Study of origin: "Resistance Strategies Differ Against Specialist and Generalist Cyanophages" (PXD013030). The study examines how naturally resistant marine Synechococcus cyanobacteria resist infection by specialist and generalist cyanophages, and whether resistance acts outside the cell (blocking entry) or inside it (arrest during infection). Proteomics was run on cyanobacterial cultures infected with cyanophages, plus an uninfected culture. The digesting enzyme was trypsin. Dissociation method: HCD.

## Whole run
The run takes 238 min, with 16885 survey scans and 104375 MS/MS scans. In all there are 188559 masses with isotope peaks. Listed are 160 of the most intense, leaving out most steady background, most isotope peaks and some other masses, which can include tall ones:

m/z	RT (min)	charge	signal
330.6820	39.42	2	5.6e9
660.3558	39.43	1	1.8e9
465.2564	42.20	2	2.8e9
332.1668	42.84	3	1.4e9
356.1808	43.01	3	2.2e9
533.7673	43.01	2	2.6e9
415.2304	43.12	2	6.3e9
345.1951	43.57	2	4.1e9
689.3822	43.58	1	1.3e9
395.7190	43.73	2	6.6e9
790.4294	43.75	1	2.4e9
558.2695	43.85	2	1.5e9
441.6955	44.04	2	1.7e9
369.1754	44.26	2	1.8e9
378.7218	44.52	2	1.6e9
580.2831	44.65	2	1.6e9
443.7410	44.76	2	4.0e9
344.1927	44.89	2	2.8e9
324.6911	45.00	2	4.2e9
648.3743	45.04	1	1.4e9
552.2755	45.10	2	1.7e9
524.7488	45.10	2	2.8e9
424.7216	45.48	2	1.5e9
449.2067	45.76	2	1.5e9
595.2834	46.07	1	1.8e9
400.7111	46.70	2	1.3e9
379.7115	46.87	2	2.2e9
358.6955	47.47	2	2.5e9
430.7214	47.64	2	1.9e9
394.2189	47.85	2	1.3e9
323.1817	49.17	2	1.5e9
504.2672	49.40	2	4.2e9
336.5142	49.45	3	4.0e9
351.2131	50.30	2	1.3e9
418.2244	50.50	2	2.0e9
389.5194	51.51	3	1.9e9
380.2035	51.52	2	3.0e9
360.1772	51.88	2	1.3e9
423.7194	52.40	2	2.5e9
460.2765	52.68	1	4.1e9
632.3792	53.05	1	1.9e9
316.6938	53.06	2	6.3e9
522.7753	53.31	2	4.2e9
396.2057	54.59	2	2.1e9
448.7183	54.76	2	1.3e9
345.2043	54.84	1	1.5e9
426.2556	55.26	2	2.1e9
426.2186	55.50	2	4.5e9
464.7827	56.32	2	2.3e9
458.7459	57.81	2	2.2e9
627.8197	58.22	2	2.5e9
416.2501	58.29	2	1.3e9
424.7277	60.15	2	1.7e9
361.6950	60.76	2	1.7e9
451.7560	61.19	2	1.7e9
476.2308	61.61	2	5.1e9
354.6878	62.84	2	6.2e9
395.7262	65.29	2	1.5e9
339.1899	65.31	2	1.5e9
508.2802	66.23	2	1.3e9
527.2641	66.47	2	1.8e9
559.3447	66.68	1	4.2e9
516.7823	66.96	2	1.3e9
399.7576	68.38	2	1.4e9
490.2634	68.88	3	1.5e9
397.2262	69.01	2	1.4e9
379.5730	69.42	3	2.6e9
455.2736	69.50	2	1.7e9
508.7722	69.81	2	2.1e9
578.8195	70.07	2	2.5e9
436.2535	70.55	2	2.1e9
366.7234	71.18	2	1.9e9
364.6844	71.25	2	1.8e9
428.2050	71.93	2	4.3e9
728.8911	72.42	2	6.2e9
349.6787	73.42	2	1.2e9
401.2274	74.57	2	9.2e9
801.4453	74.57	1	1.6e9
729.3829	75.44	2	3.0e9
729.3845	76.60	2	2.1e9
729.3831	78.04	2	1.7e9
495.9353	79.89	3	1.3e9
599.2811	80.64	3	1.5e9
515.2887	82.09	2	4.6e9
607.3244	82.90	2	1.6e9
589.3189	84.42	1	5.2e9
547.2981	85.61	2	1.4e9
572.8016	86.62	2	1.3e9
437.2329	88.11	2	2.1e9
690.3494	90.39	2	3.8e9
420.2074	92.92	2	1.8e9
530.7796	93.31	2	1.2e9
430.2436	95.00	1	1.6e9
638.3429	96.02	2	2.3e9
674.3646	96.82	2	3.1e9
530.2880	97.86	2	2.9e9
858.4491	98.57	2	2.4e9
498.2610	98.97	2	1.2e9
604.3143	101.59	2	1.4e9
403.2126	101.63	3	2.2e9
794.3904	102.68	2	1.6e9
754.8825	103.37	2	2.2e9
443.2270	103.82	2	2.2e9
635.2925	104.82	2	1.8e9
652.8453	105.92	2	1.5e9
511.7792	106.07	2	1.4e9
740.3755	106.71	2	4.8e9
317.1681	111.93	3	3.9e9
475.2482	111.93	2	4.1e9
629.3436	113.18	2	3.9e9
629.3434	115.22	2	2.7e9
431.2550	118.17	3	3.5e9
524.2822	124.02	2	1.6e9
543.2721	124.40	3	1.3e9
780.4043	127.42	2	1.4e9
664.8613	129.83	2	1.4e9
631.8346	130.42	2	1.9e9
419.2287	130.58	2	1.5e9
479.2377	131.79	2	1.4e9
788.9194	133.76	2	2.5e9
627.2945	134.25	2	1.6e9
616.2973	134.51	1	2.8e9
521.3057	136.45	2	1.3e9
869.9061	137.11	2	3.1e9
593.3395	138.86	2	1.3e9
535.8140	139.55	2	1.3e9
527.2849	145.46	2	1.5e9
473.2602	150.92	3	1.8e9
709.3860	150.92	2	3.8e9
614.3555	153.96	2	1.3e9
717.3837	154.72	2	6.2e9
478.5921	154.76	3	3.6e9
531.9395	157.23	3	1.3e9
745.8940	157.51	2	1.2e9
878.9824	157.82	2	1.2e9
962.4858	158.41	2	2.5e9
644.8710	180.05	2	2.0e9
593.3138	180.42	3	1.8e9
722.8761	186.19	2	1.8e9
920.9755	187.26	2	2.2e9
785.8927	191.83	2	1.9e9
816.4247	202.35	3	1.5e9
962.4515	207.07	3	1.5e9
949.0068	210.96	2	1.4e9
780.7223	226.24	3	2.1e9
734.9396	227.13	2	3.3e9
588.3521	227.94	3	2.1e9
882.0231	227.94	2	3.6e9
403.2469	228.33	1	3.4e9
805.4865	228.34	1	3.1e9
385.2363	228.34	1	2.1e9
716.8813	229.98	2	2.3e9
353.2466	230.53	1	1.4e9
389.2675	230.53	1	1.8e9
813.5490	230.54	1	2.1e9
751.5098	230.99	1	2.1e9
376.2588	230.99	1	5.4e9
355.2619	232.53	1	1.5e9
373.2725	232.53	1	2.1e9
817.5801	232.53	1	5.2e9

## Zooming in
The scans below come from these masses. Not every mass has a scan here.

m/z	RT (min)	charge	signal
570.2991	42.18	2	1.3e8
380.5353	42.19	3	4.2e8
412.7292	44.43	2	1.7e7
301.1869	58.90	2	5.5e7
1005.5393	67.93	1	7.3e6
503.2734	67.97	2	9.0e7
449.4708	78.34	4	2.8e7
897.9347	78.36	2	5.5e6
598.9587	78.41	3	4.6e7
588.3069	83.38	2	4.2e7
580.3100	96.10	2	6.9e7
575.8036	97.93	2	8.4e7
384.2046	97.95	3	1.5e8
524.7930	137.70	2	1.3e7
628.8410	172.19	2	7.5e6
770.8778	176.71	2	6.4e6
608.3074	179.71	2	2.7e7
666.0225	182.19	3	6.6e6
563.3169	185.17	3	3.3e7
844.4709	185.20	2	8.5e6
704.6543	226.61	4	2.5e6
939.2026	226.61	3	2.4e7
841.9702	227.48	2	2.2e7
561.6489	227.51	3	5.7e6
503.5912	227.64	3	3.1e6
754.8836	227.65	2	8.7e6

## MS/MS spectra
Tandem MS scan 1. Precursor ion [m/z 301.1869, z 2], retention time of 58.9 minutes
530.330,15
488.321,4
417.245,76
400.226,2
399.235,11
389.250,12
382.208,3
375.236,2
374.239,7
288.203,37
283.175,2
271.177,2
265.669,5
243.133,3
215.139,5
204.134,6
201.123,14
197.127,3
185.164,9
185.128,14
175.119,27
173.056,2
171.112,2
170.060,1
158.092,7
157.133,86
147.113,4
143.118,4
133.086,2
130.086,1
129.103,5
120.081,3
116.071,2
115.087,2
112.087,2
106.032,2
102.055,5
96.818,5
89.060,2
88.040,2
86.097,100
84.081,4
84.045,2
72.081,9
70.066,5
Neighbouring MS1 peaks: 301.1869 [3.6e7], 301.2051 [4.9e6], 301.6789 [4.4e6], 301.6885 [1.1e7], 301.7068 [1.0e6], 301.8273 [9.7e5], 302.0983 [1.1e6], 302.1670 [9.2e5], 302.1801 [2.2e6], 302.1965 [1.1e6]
Ranked matches:
- AVGGLGK	65%
Marked peaks:
86.097 → imm. L/I
530.330 → y6
72.081 → imm. V
374.239 → y4
204.134 → y2
129.103 → y1-H2O
265.669 → y6++
143.118 → a2
147.113 → y1
84.081 → imm. K-NH3
171.112 → b2
130.086 → y1-NH3

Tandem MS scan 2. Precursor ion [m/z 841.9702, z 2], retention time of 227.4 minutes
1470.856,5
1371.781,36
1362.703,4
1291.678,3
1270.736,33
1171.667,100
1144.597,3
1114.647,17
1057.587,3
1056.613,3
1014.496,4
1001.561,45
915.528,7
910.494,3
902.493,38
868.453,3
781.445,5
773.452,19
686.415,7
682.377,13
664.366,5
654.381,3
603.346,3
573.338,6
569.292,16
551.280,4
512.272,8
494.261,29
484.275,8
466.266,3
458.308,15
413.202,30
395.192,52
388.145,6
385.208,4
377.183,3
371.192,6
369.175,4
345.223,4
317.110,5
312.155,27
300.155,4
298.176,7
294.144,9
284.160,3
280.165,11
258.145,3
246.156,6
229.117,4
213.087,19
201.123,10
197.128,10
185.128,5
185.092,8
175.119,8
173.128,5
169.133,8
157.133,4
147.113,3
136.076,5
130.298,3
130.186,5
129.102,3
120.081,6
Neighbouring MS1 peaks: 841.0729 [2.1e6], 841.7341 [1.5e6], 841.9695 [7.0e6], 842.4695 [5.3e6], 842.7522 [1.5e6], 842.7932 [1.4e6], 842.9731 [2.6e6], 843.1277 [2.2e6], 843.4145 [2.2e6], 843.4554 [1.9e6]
Ranked matches:
- DPVTVGLVESLDLVAR	99%
Marked peaks:
1171.667 → y11
395.192 → b4-H2O
1001.561 → y9
902.493 → y8
1371.781 → y13
1270.736 → y12
413.202 → b4
494.261 → b5-H2O
312.155 → b3
773.452 → y7
213.087 → b2
1114.647 → y10
569.292 → b6
458.308 → y4
682.377 → b7
280.165 → int PVT-H2O
197.128 → int PV
201.123 → int VT
294.144 → b3-H2O
175.119 → y1
185.092 → a2
169.133 → int PV-CO
512.272 → b5
686.415 → y6
298.176 → int PVT
246.156 → y2
573.338 → y5
173.128 → int VT-CO
781.445 → b8
664.366 → b7-H2O
1470.856 → y14
345.223 → y3
551.280 → b6-H2O
385.208 → a4
229.117 → int VE
284.160 → a3
258.145 → int TVG
910.494 → b9
654.381 → a7
Likely co-fragmented peptide: AIADLPSKEQLMAQIAGAINAVATK (3+, m/z 842.13): y1 147.113, b2 185.128, b4 371.192, b5 484.275, y6 603.346, y10 915.528

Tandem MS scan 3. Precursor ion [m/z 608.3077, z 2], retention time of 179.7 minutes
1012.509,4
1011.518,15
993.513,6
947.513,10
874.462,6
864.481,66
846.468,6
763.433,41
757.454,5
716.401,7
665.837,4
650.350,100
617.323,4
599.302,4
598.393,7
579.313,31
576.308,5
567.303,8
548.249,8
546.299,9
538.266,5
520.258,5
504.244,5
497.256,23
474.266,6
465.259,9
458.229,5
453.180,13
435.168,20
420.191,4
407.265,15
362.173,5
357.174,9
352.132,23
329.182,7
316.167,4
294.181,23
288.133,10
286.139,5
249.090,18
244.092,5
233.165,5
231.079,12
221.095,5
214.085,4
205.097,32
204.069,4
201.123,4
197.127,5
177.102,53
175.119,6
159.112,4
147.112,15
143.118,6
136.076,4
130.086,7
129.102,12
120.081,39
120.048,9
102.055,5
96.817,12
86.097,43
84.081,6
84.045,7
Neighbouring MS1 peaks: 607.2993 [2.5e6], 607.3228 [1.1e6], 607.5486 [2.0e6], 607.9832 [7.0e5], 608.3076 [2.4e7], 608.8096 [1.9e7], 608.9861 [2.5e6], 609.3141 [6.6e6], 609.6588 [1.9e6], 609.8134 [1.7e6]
Ranked matches:
- GFM[Oxidation]TIAGDLFK	99%
Marked peaks:
650.350 → y6
864.481 → y8
177.102 → a2
86.097 → imm. L/I
763.433 → y7
120.081 → imm. F
205.097 → b2
579.313 → y5
497.256 → y9-H2O++
352.132 → b3
294.181 → y2
435.168 → b4-H2O
249.090 → int M[Oxidation]T
1011.518 → y9
147.112 → y1
407.265 → y3
453.180 → b4
231.079 → int M[Oxidation]T-H2O
129.102 → y1-H2O
947.513 → y9-CH4SO
288.133 → b3-CH4SO
357.174 → int IAGD
548.249 → b5-H2O
130.086 → y1-NH3
846.468 → y8-H2O
84.081 → imm. K-NH3
993.513 → y9-H2O
221.095 → int M[Oxidation]T-CO
244.092 → int AGD
362.173 → int M[Oxidation]TI
286.139 → int GDL
576.308 → prec-CH4SO++
599.302 → prec-H2O++

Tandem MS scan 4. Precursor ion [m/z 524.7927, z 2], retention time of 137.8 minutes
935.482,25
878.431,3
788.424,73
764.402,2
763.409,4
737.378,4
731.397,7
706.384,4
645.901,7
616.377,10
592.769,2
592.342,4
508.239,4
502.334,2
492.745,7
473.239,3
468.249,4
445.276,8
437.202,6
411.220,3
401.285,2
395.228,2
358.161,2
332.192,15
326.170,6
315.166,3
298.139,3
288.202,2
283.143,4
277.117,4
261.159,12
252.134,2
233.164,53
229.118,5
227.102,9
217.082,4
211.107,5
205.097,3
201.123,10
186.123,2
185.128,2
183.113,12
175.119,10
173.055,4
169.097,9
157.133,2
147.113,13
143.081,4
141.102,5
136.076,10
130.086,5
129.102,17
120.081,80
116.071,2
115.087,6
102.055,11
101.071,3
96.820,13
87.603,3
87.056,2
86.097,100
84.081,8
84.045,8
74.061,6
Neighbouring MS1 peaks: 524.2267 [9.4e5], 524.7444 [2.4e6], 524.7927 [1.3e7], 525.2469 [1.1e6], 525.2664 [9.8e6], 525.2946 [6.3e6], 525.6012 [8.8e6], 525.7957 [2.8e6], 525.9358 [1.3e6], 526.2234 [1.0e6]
Ranked matches:
- LFGDNTLLR	99%
Marked peaks:
86.097 → imm. L/I
120.081 → imm. F
788.424 → y7
233.164 → a2
935.482 → y8
261.159 → b2
175.119 → y1
616.377 → y5
731.397 → y6
74.061 → imm. T
173.055 → int GD
468.249 → y8++
205.097 → int FG
87.056 → imm. N
502.334 → y4
288.202 → y2
401.285 → y3

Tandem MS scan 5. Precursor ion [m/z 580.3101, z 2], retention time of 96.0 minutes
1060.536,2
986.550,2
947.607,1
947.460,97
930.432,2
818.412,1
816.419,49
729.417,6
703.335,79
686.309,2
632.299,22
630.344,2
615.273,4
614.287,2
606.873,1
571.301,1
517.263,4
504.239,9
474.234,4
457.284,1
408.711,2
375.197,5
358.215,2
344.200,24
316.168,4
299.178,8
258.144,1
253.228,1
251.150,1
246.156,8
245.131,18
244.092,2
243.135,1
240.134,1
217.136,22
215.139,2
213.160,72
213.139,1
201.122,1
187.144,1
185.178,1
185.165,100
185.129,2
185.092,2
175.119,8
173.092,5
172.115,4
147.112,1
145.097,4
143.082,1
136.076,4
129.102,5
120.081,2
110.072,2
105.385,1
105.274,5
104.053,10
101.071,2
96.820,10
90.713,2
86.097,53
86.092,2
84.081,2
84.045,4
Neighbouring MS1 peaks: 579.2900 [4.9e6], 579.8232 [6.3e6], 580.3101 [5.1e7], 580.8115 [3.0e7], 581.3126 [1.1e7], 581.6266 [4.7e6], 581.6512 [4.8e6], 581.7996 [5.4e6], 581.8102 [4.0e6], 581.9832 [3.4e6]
Ranked matches:
- VIMLAQEEAR	99%
Marked peaks:
185.165 → a2
947.460 → y8
703.335 → y6
213.160 → b2
86.097 → imm. L/I
816.419 → y7
344.200 → b3
217.136 → int IM-CO
632.299 → y5
245.131 → int IM
104.053 → imm. M
504.239 → y4
175.119 → y1
246.156 → y2
375.197 → y3
615.273 → y5-NH3
316.168 → int MLA
474.234 → y8++
84.045 → imm. E-H2O
1060.536 → y9
614.287 → y5-H2O
930.432 → y8-NH3
686.309 → y6-NH3
101.071 → imm. Q
185.129 → int LA
408.711 → y7++
358.215 → int IML
457.284 → b4
571.301 → prec-H2O++

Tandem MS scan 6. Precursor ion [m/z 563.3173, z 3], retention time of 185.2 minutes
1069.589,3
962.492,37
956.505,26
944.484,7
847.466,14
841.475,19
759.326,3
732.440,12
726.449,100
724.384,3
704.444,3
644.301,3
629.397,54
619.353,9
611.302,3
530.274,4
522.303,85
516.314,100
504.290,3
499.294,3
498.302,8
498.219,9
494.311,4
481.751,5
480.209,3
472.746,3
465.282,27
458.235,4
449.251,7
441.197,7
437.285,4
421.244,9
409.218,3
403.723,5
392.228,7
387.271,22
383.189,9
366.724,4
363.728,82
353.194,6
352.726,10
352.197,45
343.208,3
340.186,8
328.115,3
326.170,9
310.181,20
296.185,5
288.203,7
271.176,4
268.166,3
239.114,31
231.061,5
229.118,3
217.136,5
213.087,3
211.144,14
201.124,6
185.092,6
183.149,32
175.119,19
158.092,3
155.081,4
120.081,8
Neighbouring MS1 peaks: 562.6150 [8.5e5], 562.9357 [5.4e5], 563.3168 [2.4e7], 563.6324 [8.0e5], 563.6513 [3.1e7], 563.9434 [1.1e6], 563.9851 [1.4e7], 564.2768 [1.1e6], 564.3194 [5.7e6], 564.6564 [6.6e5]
Ranked matches:
- THLLGPLDDPIEVLR	99%
Marked peaks:
516.314 → y4
726.449 → y6
522.303 → b5
363.728 → y6++
629.397 → y5
352.197 → b3
962.492 → b9
183.149 → int PL-CO
239.114 → b2
465.282 → b4
956.505 → y8
387.271 → y3
310.181 → b6++
175.119 → y1
841.475 → y7
211.144 → int PL
847.466 → b8
732.440 → b7
421.244 → y7++
326.170 → int PLD
383.189 → int GPLD
619.353 → b6
340.186 → int PIE
498.302 → y4-H2O
944.484 → b9-H2O
288.203 → y2
441.197 → int PLDD
201.124 → int LD-CO
185.092 → int DP-CO
231.061 → int DD
481.751 → b9++
530.274 → b10++
271.176 → y2-NH3
366.724 → b7++
494.311 → a5
155.081 → int GP
437.285 → a4
504.290 → b5-H2O
704.444 → a7
229.118 → int LD
268.166 → int LGP
1069.589 → y9
213.087 → int DP
158.092 → y1-NH3
328.115 → int DDP
472.746 → b9-H2O++

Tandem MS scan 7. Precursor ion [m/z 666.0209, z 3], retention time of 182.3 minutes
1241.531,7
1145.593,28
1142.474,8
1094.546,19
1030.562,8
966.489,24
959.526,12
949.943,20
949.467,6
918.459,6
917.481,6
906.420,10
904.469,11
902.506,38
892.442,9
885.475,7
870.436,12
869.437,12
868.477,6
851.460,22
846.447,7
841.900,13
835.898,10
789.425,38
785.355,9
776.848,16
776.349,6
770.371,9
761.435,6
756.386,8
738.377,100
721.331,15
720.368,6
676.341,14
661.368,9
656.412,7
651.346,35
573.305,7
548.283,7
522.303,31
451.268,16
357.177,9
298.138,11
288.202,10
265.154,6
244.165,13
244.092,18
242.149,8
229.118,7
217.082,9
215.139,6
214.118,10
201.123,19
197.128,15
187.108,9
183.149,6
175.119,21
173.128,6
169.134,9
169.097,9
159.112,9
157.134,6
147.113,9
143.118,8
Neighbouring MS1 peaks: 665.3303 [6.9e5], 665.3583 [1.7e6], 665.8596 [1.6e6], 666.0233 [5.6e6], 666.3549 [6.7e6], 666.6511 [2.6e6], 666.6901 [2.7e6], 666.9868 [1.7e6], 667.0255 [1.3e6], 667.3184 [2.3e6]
Ranked matches:
- GALPHAELIGADLSEAYLR	99%
Marked peaks:
738.377 → y6
789.425 → b8
902.506 → b9
651.346 → y5
522.303 → y4
1145.593 → b12
966.489 → y8
851.460 → y7
175.119 → y1
1094.546 → y10
201.123 → int LS
244.092 → int GAD
451.268 → y3
676.341 → b7
959.526 → b10
869.437 → y16-NH3++
288.202 → y2
217.082 → int SE
661.368 → int PHAELI
357.177 → int IGAD
242.149 → b3
1030.562 → b11
573.305 → b12++
548.283 → int PHAEL
229.118 → int DL
761.435 → a8
173.128 → int LS-CO
949.467 → y8-NH3
720.368 → y6-H2O

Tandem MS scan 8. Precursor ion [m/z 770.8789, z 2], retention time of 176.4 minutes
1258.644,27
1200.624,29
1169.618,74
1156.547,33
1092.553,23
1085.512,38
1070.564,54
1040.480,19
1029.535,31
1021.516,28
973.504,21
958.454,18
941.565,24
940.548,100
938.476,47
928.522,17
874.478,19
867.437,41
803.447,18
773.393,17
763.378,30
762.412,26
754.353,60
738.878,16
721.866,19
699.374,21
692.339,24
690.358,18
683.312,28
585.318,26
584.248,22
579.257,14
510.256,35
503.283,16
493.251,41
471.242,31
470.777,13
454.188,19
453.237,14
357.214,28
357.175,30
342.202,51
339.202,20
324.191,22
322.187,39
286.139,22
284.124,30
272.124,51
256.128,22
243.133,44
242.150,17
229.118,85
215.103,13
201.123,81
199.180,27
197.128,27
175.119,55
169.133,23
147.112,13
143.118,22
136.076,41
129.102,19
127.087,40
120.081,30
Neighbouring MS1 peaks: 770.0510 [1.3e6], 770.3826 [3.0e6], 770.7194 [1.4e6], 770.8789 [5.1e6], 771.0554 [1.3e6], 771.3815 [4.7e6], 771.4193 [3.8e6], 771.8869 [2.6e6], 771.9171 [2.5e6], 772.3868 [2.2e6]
Ranked matches:
- VDGLAM[Oxidation]ALAVM[Oxidation]DFR	99%
Marked peaks:
754.353 → y6
175.119 → y1
272.124 → b3
938.476 → y8
867.437 → y7
322.187 → y2
1085.512 → y9
1156.547 → y10
120.081 → imm. F
357.175 → int DGLA
1021.516 → y9-CH4SO
683.312 → y5
1092.553 → y10-CH4SO
584.248 → y4
286.139 → int DGL
874.478 → y8-CH4SO
690.358 → y6-CH4SO
242.150 → int GLA
738.878 → prec-CH4SO++
215.103 → b2
Likely co-fragmented peptide: DILLENC[Carbamidomethyl]SLTATNVALQEM[Oxidation]R (3+, m/z 769.72): b2 229.118, b3 342.202, y4 579.257, y5 692.339, y6 763.378

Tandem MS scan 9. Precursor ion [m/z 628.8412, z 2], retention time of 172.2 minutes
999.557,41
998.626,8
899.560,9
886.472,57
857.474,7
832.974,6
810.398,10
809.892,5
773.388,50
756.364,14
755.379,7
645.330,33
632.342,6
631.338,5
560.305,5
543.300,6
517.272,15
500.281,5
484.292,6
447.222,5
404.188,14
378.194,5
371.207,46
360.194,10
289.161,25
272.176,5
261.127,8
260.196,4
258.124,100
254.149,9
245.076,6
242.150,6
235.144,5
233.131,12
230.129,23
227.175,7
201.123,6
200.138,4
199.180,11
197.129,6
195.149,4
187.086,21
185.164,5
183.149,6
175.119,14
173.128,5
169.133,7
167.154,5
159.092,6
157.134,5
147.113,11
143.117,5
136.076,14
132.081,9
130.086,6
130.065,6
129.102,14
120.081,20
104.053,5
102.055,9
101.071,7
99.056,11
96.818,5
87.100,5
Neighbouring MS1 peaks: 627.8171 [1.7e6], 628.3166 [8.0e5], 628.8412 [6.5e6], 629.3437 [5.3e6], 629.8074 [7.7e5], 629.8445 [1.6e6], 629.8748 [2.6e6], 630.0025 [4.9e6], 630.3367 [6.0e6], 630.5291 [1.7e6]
Ranked matches:
- AWLLQQIDGGR	99%
Marked peaks:
258.124 → b2
886.472 → y8
773.388 → y7
371.207 → b3
999.557 → y9
645.330 → y6
289.161 → y3
230.129 → a2
517.272 → y5
175.119 → y1
756.364 → y7-NH3
404.188 → y4
199.180 → int LL-CO
101.071 → imm. Q
755.379 → y7-H2O
227.175 → int LL
242.150 → int LQ
159.092 → imm. W
484.292 → b4
378.194 → y7-H2O++
500.281 → y9++

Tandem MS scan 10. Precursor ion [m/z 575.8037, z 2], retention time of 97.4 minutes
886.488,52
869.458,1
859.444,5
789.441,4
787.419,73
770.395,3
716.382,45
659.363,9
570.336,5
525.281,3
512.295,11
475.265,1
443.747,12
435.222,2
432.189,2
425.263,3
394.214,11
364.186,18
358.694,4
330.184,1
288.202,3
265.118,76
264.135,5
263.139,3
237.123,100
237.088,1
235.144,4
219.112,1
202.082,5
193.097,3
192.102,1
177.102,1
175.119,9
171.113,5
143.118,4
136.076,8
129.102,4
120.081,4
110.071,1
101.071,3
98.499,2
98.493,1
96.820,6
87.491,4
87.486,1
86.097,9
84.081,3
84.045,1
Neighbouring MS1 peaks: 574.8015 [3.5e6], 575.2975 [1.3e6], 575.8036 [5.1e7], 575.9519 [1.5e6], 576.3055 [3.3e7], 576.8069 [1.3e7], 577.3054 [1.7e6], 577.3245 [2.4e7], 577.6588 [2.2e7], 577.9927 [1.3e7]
Ranked matches:
- TYVAGFSHLR	99%
Marked peaks:
237.123 → a2
265.118 → b2
787.419 → y7
886.488 → y8
716.382 → y6
364.186 → b3
443.747 → y8++
394.214 → y7++
512.295 → y4
175.119 → y1
86.097 → imm. L/I
659.363 → y5
136.076 → imm. Y
171.113 → int VA
143.118 → int VA-CO
120.081 → imm. F
235.144 → int YV-CO
358.694 → y6++
770.395 → y7-NH3
425.263 → y3
288.202 → y2
263.139 → int YV
525.281 → y9++
435.222 → b4
869.458 → y8-NH3
110.071 → imm. H
330.184 → y5++

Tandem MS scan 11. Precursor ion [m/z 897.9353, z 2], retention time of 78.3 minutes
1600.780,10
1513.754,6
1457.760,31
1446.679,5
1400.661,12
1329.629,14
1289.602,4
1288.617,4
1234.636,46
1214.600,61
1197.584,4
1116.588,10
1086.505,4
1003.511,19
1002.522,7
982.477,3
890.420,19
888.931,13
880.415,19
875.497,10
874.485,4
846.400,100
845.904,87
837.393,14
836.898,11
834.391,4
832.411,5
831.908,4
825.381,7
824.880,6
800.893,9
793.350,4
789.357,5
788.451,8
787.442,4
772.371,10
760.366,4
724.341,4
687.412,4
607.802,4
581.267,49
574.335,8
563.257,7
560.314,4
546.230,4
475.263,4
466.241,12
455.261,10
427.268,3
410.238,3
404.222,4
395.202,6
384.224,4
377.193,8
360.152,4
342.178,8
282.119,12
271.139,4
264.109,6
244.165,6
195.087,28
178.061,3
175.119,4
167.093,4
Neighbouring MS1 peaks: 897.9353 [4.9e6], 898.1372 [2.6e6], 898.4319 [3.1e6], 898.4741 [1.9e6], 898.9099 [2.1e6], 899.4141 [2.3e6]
Ranked matches:
- GHSLADPDELRAEQEK	99%
Marked peaks:
1214.600 → y10
581.267 → b6
195.087 → b2
1329.629 → y11
888.931 → prec-H2O++
1400.661 → y12
282.119 → b3
466.241 → b5
1600.780 → y14
800.893 → y14++
377.193 → b4-H2O
1002.522 → y8
563.257 → b6-H2O
825.381 → b15++ isotope
1513.754 → y13
264.109 → b3-H2O
395.202 → b4
824.880 → b15++
760.366 → b14++
167.093 → a2
793.350 → b8
607.802 → y10++
1197.584 → y10-NH3

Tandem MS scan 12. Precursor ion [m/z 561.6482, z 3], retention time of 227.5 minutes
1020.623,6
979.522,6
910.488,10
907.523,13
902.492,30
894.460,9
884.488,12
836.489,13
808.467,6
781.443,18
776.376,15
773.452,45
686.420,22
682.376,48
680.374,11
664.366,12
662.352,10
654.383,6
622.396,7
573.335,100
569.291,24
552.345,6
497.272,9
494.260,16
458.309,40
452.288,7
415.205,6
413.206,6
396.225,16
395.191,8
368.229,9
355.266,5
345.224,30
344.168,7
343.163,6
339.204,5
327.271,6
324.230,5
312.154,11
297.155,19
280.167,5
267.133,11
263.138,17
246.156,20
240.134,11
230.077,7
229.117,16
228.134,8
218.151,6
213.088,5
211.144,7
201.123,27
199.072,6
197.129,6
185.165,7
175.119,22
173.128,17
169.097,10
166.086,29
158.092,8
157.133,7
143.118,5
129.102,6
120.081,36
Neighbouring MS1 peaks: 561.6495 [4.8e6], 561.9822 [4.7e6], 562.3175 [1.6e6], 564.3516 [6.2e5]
Same neutral mass as scan 2, in a different charge state and at about the same time. Recurring here: scan 2's y1, y2, y3, y4, y5, y6, y7 and y8.
Ranked matches:
- DPVTVGLVESLDLVAR	99%
Marked peaks:
573.335 → y5
682.376 → b7
773.452 → y7
458.309 → y4
345.224 → y3
902.492 → y8
201.123 → int VT
569.291 → b6
175.119 → y1
686.420 → y6
246.156 → y2
781.443 → b8
173.128 → int VT-CO
494.260 → b5-H2O
229.117 → int VE
664.366 → b7-H2O
884.488 → y8-H2O
312.154 → b3
910.488 → b9
395.191 → b4-H2O
158.092 → y1-NH3
654.383 → a7
197.129 → int PV
413.206 → b4
213.088 → b2

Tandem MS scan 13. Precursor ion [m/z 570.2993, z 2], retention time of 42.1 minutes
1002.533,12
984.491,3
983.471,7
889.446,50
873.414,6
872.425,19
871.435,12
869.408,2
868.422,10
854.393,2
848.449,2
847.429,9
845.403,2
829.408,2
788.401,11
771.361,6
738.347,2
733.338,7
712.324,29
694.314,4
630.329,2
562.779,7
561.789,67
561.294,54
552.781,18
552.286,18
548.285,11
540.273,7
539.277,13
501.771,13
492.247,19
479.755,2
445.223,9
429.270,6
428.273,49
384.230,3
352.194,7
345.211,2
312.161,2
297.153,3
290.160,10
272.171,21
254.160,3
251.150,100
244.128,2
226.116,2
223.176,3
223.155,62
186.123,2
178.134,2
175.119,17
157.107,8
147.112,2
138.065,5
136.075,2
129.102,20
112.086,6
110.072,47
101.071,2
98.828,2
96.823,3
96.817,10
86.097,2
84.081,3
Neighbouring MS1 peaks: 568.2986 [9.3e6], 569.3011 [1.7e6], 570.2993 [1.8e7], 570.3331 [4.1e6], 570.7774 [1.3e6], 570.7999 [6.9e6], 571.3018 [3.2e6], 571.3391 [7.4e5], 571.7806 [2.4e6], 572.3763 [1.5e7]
Ranked matches:
- HLTGTSDRPR	99%
Marked peaks:
251.150 → b2
561.789 → prec-NH3++
223.155 → a2
561.294 → prec-H2O++
889.446 → y8
428.273 → y3
110.072 → imm. H
712.324 → b7
272.171 → y2
872.425 → y8-NH3
175.119 → y1
501.771 → y9++
1002.533 → y9
871.435 → y8-H2O
788.401 → y7
868.422 → b8
445.223 → y8++
157.107 → y1-H2O
352.194 → b3
112.086 → imm. R-NH3
694.314 → b7-H2O
254.160 → y2-H2O
630.329 → y5
86.097 → imm. L/I

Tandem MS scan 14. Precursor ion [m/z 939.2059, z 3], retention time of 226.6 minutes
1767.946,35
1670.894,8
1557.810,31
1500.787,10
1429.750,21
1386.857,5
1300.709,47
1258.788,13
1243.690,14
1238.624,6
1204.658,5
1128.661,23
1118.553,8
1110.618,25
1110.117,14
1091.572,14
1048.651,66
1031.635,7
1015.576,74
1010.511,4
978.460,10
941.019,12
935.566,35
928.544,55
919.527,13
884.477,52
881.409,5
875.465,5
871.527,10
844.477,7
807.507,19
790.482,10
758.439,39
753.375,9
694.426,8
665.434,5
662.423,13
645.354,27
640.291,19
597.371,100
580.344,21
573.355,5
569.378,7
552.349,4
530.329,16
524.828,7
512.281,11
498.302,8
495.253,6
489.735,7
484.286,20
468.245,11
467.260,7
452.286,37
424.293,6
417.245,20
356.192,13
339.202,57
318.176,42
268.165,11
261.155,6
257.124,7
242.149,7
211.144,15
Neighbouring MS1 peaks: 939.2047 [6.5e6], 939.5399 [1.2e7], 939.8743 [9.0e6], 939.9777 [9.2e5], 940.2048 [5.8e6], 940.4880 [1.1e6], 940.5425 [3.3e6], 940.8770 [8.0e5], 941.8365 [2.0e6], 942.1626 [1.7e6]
Ranked matches:
- LKANAVPIQLPIGAEGDLSGIIDLVGNK	99%
Marked peaks:
597.371 → b6
1015.576 → y10
1048.651 → b10
339.202 → b7-NH3++
928.544 → y9
884.477 → y18++
1300.709 → y13
318.176 → y3
758.439 → y7
452.286 → int PIQL
1767.946 → y18
935.566 → b9
1557.810 → y16
645.354 → y6
1110.618 → y22++ isotope
1128.661 → y11
1429.750 → y14
580.344 → b6-NH3
417.245 → y4
807.507 → b8
530.329 → y5
211.144 → int PI
1243.690 → y12
1110.117 → y22++
1258.788 → b12
662.423 → int PIQLPI
356.192 → int ANAV
941.019 → y19++
268.165 → int AVP
468.245 → int PIGAE
871.527 → y8
1500.787 → y15
790.482 → b8-NH3
1670.894 → y17
498.302 → b5
694.426 → b7
569.378 → a6
844.477 → b17++
242.149 → int IQ
257.124 → int ANA
524.828 → b10++
261.155 → y2
573.355 → b11++
875.465 → y18-H2O++
1386.857 → b14

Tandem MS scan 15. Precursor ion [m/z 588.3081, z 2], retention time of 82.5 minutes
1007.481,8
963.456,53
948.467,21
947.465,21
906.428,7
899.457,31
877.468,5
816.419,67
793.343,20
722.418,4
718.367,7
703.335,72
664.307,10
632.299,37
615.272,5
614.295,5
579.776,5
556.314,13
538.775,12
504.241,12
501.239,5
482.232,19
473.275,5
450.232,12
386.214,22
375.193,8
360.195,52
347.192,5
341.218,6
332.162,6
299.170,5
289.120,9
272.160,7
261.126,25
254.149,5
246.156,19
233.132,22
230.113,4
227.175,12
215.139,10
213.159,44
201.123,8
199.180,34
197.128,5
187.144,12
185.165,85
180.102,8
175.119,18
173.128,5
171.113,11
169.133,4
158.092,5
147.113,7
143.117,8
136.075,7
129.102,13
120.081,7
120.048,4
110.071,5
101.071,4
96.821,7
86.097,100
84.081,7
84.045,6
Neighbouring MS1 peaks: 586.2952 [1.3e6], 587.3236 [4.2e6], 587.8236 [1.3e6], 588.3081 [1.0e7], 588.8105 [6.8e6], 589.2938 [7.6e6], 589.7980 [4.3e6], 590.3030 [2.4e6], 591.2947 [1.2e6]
Compared with scan 5, this peptide measures about 16.00 Da heavier. The peaks in common include scan 5's b2, y1, y2, y4, y5, y6 and y7. Shifted by that mass, divided by the ion's charge: that scan's b3 to 360.195, b4 to 473.275, y8 to 963.456, y8++ to 482.232.
Ranked matches:
- VIM[Oxidation]LAQEEAR	99%
Marked peaks:
86.097 → imm. L/I
185.165 → a2
703.335 → y6
816.419 → y7
963.456 → y8
360.195 → b3
213.159 → b2
632.299 → y5
899.457 → y8-CH4SO
261.126 → int IM[Oxidation]
233.132 → int IM[Oxidation]-CO
482.232 → y8++
246.156 → y2
175.119 → y1
450.232 → y8-CH4SO++
504.241 → y4
538.775 → y9++
84.045 → imm. E-H2O
332.162 → int M[Oxidation]LA
158.092 → y1-NH3
615.272 → y5-NH3
473.275 → b4
101.071 → imm. Q

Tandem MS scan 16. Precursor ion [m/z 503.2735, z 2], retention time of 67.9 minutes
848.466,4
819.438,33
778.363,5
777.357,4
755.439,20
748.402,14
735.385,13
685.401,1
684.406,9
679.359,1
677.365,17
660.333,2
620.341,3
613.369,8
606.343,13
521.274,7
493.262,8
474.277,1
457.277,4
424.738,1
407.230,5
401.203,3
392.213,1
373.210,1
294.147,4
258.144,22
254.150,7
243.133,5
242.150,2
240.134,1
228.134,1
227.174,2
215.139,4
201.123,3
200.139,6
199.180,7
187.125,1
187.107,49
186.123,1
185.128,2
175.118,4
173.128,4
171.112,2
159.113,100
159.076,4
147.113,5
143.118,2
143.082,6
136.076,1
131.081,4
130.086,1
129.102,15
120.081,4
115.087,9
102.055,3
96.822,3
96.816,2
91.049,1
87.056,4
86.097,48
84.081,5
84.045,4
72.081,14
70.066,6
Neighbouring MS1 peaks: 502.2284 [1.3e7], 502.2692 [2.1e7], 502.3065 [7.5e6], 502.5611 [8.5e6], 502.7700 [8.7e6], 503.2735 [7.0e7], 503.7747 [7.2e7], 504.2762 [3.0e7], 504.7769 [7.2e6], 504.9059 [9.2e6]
Ranked matches:
- SVAAGVNLM[Oxidation]K	99%
Marked peaks:
159.113 → a2
187.107 → b2
86.097 → imm. L/I
819.438 → y8
258.144 → b3
755.439 → y8-CH4SO
677.365 → y6
129.102 → y1-H2O
72.081 → imm. V
748.402 → y7
115.087 → int AA-CO
684.406 → y7-CH4SO
613.369 → y6-CH4SO
521.274 → y4
200.139 → int NL-CO
143.082 → int AA
147.113 → y1
84.081 → imm. K-NH3
407.230 → y3
87.056 → imm. N
294.147 → y2
457.277 → y4-CH4SO
620.341 → y5
660.333 → y6-NH3
242.150 → int VAA
143.118 → int VA-CO
171.112 → int VA
228.134 → int NL
240.134 → b3-H2O
130.086 → y1-NH3

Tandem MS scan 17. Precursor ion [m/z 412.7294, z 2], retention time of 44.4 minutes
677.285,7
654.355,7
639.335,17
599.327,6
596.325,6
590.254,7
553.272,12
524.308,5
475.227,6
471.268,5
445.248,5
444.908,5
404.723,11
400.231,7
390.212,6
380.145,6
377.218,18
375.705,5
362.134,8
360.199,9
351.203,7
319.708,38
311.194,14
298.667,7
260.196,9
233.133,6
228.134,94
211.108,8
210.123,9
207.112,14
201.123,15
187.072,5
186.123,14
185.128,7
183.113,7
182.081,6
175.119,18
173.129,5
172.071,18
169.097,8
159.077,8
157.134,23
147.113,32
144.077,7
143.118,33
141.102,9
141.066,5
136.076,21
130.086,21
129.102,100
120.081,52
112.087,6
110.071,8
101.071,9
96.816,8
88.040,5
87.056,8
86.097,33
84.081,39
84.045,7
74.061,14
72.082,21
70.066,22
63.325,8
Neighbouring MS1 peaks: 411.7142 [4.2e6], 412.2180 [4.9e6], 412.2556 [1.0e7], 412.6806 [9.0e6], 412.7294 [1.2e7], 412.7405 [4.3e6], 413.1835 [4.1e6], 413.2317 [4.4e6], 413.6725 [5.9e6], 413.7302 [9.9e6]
Ranked matches:
- GKDTYLK	98%
Marked peaks:
129.102 → y1-H2O
84.081 → imm. K-NH3
86.097 → imm. L/I
147.113 → y1
136.076 → imm. Y
130.086 → y1-NH3
639.335 → y5
74.061 → imm. T
186.123 → b2
260.196 → y2
169.097 → b2-NH3
375.705 → y6-NH3++
524.308 → y4
88.040 → imm. D

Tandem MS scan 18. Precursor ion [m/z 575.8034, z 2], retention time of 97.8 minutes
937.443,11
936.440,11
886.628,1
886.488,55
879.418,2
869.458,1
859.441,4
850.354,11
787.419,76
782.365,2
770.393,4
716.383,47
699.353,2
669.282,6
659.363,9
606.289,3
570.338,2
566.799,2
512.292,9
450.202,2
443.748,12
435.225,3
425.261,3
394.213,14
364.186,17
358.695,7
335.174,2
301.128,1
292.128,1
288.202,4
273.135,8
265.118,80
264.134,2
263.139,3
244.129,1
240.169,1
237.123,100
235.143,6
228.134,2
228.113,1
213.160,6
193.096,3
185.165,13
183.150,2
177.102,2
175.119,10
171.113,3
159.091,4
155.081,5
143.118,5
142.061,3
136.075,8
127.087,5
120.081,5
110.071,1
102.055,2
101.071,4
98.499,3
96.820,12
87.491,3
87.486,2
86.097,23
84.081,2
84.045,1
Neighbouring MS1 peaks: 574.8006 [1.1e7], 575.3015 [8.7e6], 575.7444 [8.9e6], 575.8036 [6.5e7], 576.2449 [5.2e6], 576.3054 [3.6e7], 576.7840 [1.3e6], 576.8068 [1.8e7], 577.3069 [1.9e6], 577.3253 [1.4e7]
The same precursor as scan 10 and at about the same time. Recurring here: that scan's y4, y5, y6, y6++, y7, y7++, y8 and y8++.
Ranked matches:
- TYVAGFSHLR	99%
Marked peaks:
237.123 → a2
265.118 → b2
787.419 → y7
886.488 → y8
716.383 → y6
86.097 → imm. L/I
364.186 → b3
394.213 → y7++
443.748 → y8++
175.119 → y1
659.363 → y5
512.292 → y4
136.075 → imm. Y
358.695 → y6++
235.143 → int YV-CO
143.118 → int VA-CO
120.081 → imm. F
770.393 → y7-NH3
288.202 → y2
171.113 → int VA
435.225 → b4
425.261 → y3
263.139 → int YV
699.353 → y6-NH3
566.799 → prec-H2O++
228.134 → int VAG
869.458 → y8-NH3
110.071 → imm. H
292.128 → int GFS

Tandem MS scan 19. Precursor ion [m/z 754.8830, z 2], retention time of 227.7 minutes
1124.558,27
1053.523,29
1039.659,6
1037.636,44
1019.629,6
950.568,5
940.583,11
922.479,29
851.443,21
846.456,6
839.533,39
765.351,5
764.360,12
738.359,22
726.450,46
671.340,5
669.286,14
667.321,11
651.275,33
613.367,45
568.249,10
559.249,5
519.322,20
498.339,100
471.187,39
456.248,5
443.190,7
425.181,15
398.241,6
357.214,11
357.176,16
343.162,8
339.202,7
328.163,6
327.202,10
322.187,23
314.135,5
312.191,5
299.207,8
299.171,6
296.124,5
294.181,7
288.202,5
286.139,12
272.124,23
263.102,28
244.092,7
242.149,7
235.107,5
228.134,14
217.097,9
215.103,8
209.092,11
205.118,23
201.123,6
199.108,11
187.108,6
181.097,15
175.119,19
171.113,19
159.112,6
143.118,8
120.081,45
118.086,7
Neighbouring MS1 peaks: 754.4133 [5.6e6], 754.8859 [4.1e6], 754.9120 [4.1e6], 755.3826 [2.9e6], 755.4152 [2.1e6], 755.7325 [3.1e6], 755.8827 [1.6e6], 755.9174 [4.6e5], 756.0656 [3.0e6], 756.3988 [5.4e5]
Against scan 8, this peptide measures about 31.99 Da lighter. The peaks in common include that scan's b2, b3, y1 and y2. Moved by the same mass: that scan's y9 to 1053.523, y10 to 1124.558.
Ranked matches:
- VDGLAMALAVMDFR	99%
Marked peaks:
120.081 → imm. F
922.479 → y8
1053.523 → y9
1124.558 → y10
322.187 → y2
272.124 → b3
738.359 → y6
851.443 → y7
175.119 → y1
357.176 → int DGLA
286.139 → int DGL
667.321 → y5
568.249 → y4
215.103 → b2
242.149 → int GLA
187.108 → a2
456.248 → b5

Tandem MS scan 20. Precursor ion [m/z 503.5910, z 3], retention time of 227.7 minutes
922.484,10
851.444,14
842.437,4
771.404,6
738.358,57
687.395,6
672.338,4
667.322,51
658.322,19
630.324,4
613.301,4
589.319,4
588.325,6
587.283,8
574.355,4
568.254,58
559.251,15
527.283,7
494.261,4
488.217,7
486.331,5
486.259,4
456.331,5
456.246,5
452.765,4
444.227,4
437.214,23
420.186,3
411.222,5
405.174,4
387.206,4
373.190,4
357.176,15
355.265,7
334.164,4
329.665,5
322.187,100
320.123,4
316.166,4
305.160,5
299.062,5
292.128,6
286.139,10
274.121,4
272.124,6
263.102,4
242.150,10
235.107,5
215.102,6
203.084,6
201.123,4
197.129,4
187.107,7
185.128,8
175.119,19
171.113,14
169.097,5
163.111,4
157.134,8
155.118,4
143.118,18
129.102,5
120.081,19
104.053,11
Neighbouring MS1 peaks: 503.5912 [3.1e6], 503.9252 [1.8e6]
Same neutral mass as scan 19, at another charge and at about the same time. Shared peaks include scan 19's b5, y1, y2, y4, y5, y6, y7 and y8.
Ranked matches:
- VDGLAMALAVMDFR	99%
Marked peaks:
322.187 → y2
568.254 → y4
738.358 → y6
667.322 → y5
437.214 → y3
120.081 → imm. F
175.119 → y1
658.322 → b7
143.118 → int GL-CO
357.176 → int DGLA
171.113 → int GL
851.444 → y7
104.053 → imm. M
242.150 → int GLA
922.484 → y8
286.139 → int DGL
157.134 → int LA-CO
185.128 → int LA
587.283 → b6
187.107 → a2
215.102 → b2
771.404 → b8
272.124 → b3
203.084 → int AM
305.160 → y2-NH3
456.246 → b5
235.107 → int DF-CO
274.121 → int AMA
630.324 → a7
334.164 → y5++
373.190 → int GLAM
316.166 → int LAM
263.102 → int DF
387.206 → int LAMA
842.437 → b9
420.186 → y3-NH3

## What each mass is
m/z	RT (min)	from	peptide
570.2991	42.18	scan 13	HLTGTSDRPR
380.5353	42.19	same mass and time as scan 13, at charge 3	HLTGTSDRPR
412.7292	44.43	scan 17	GKDTYLK
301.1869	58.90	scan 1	AVGGLGK (uncertain)
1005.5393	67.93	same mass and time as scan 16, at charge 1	SVAAGVNLM[Oxidation]K
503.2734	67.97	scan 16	SVAAGVNLM[Oxidation]K
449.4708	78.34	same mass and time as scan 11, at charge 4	GHSLADPDELRAEQEK
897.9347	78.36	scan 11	GHSLADPDELRAEQEK
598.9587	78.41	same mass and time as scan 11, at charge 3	GHSLADPDELRAEQEK
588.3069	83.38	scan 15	VIM[Oxidation]LAQEEAR
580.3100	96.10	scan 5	VIMLAQEEAR
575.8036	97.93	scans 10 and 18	TYVAGFSHLR
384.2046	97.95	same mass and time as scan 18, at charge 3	TYVAGFSHLR
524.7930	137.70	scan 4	LFGDNTLLR
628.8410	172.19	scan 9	AWLLQQIDGGR
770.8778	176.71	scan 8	VDGLAM[Oxidation]ALAVM[Oxidation]DFR
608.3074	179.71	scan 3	GFM[Oxidation]TIAGDLFK
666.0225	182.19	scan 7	GALPHAELIGADLSEAYLR
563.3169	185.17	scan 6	THLLGPLDDPIEVLR
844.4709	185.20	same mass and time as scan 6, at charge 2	THLLGPLDDPIEVLR
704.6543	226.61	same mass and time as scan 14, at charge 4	LKANAVPIQLPIGAEGDLSGIIDLVGNK
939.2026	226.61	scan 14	LKANAVPIQLPIGAEGDLSGIIDLVGNK
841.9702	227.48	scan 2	DPVTVGLVESLDLVAR
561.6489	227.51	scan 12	DPVTVGLVESLDLVAR
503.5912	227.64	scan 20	VDGLAMALAVMDFR
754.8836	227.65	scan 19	VDGLAMALAVMDFR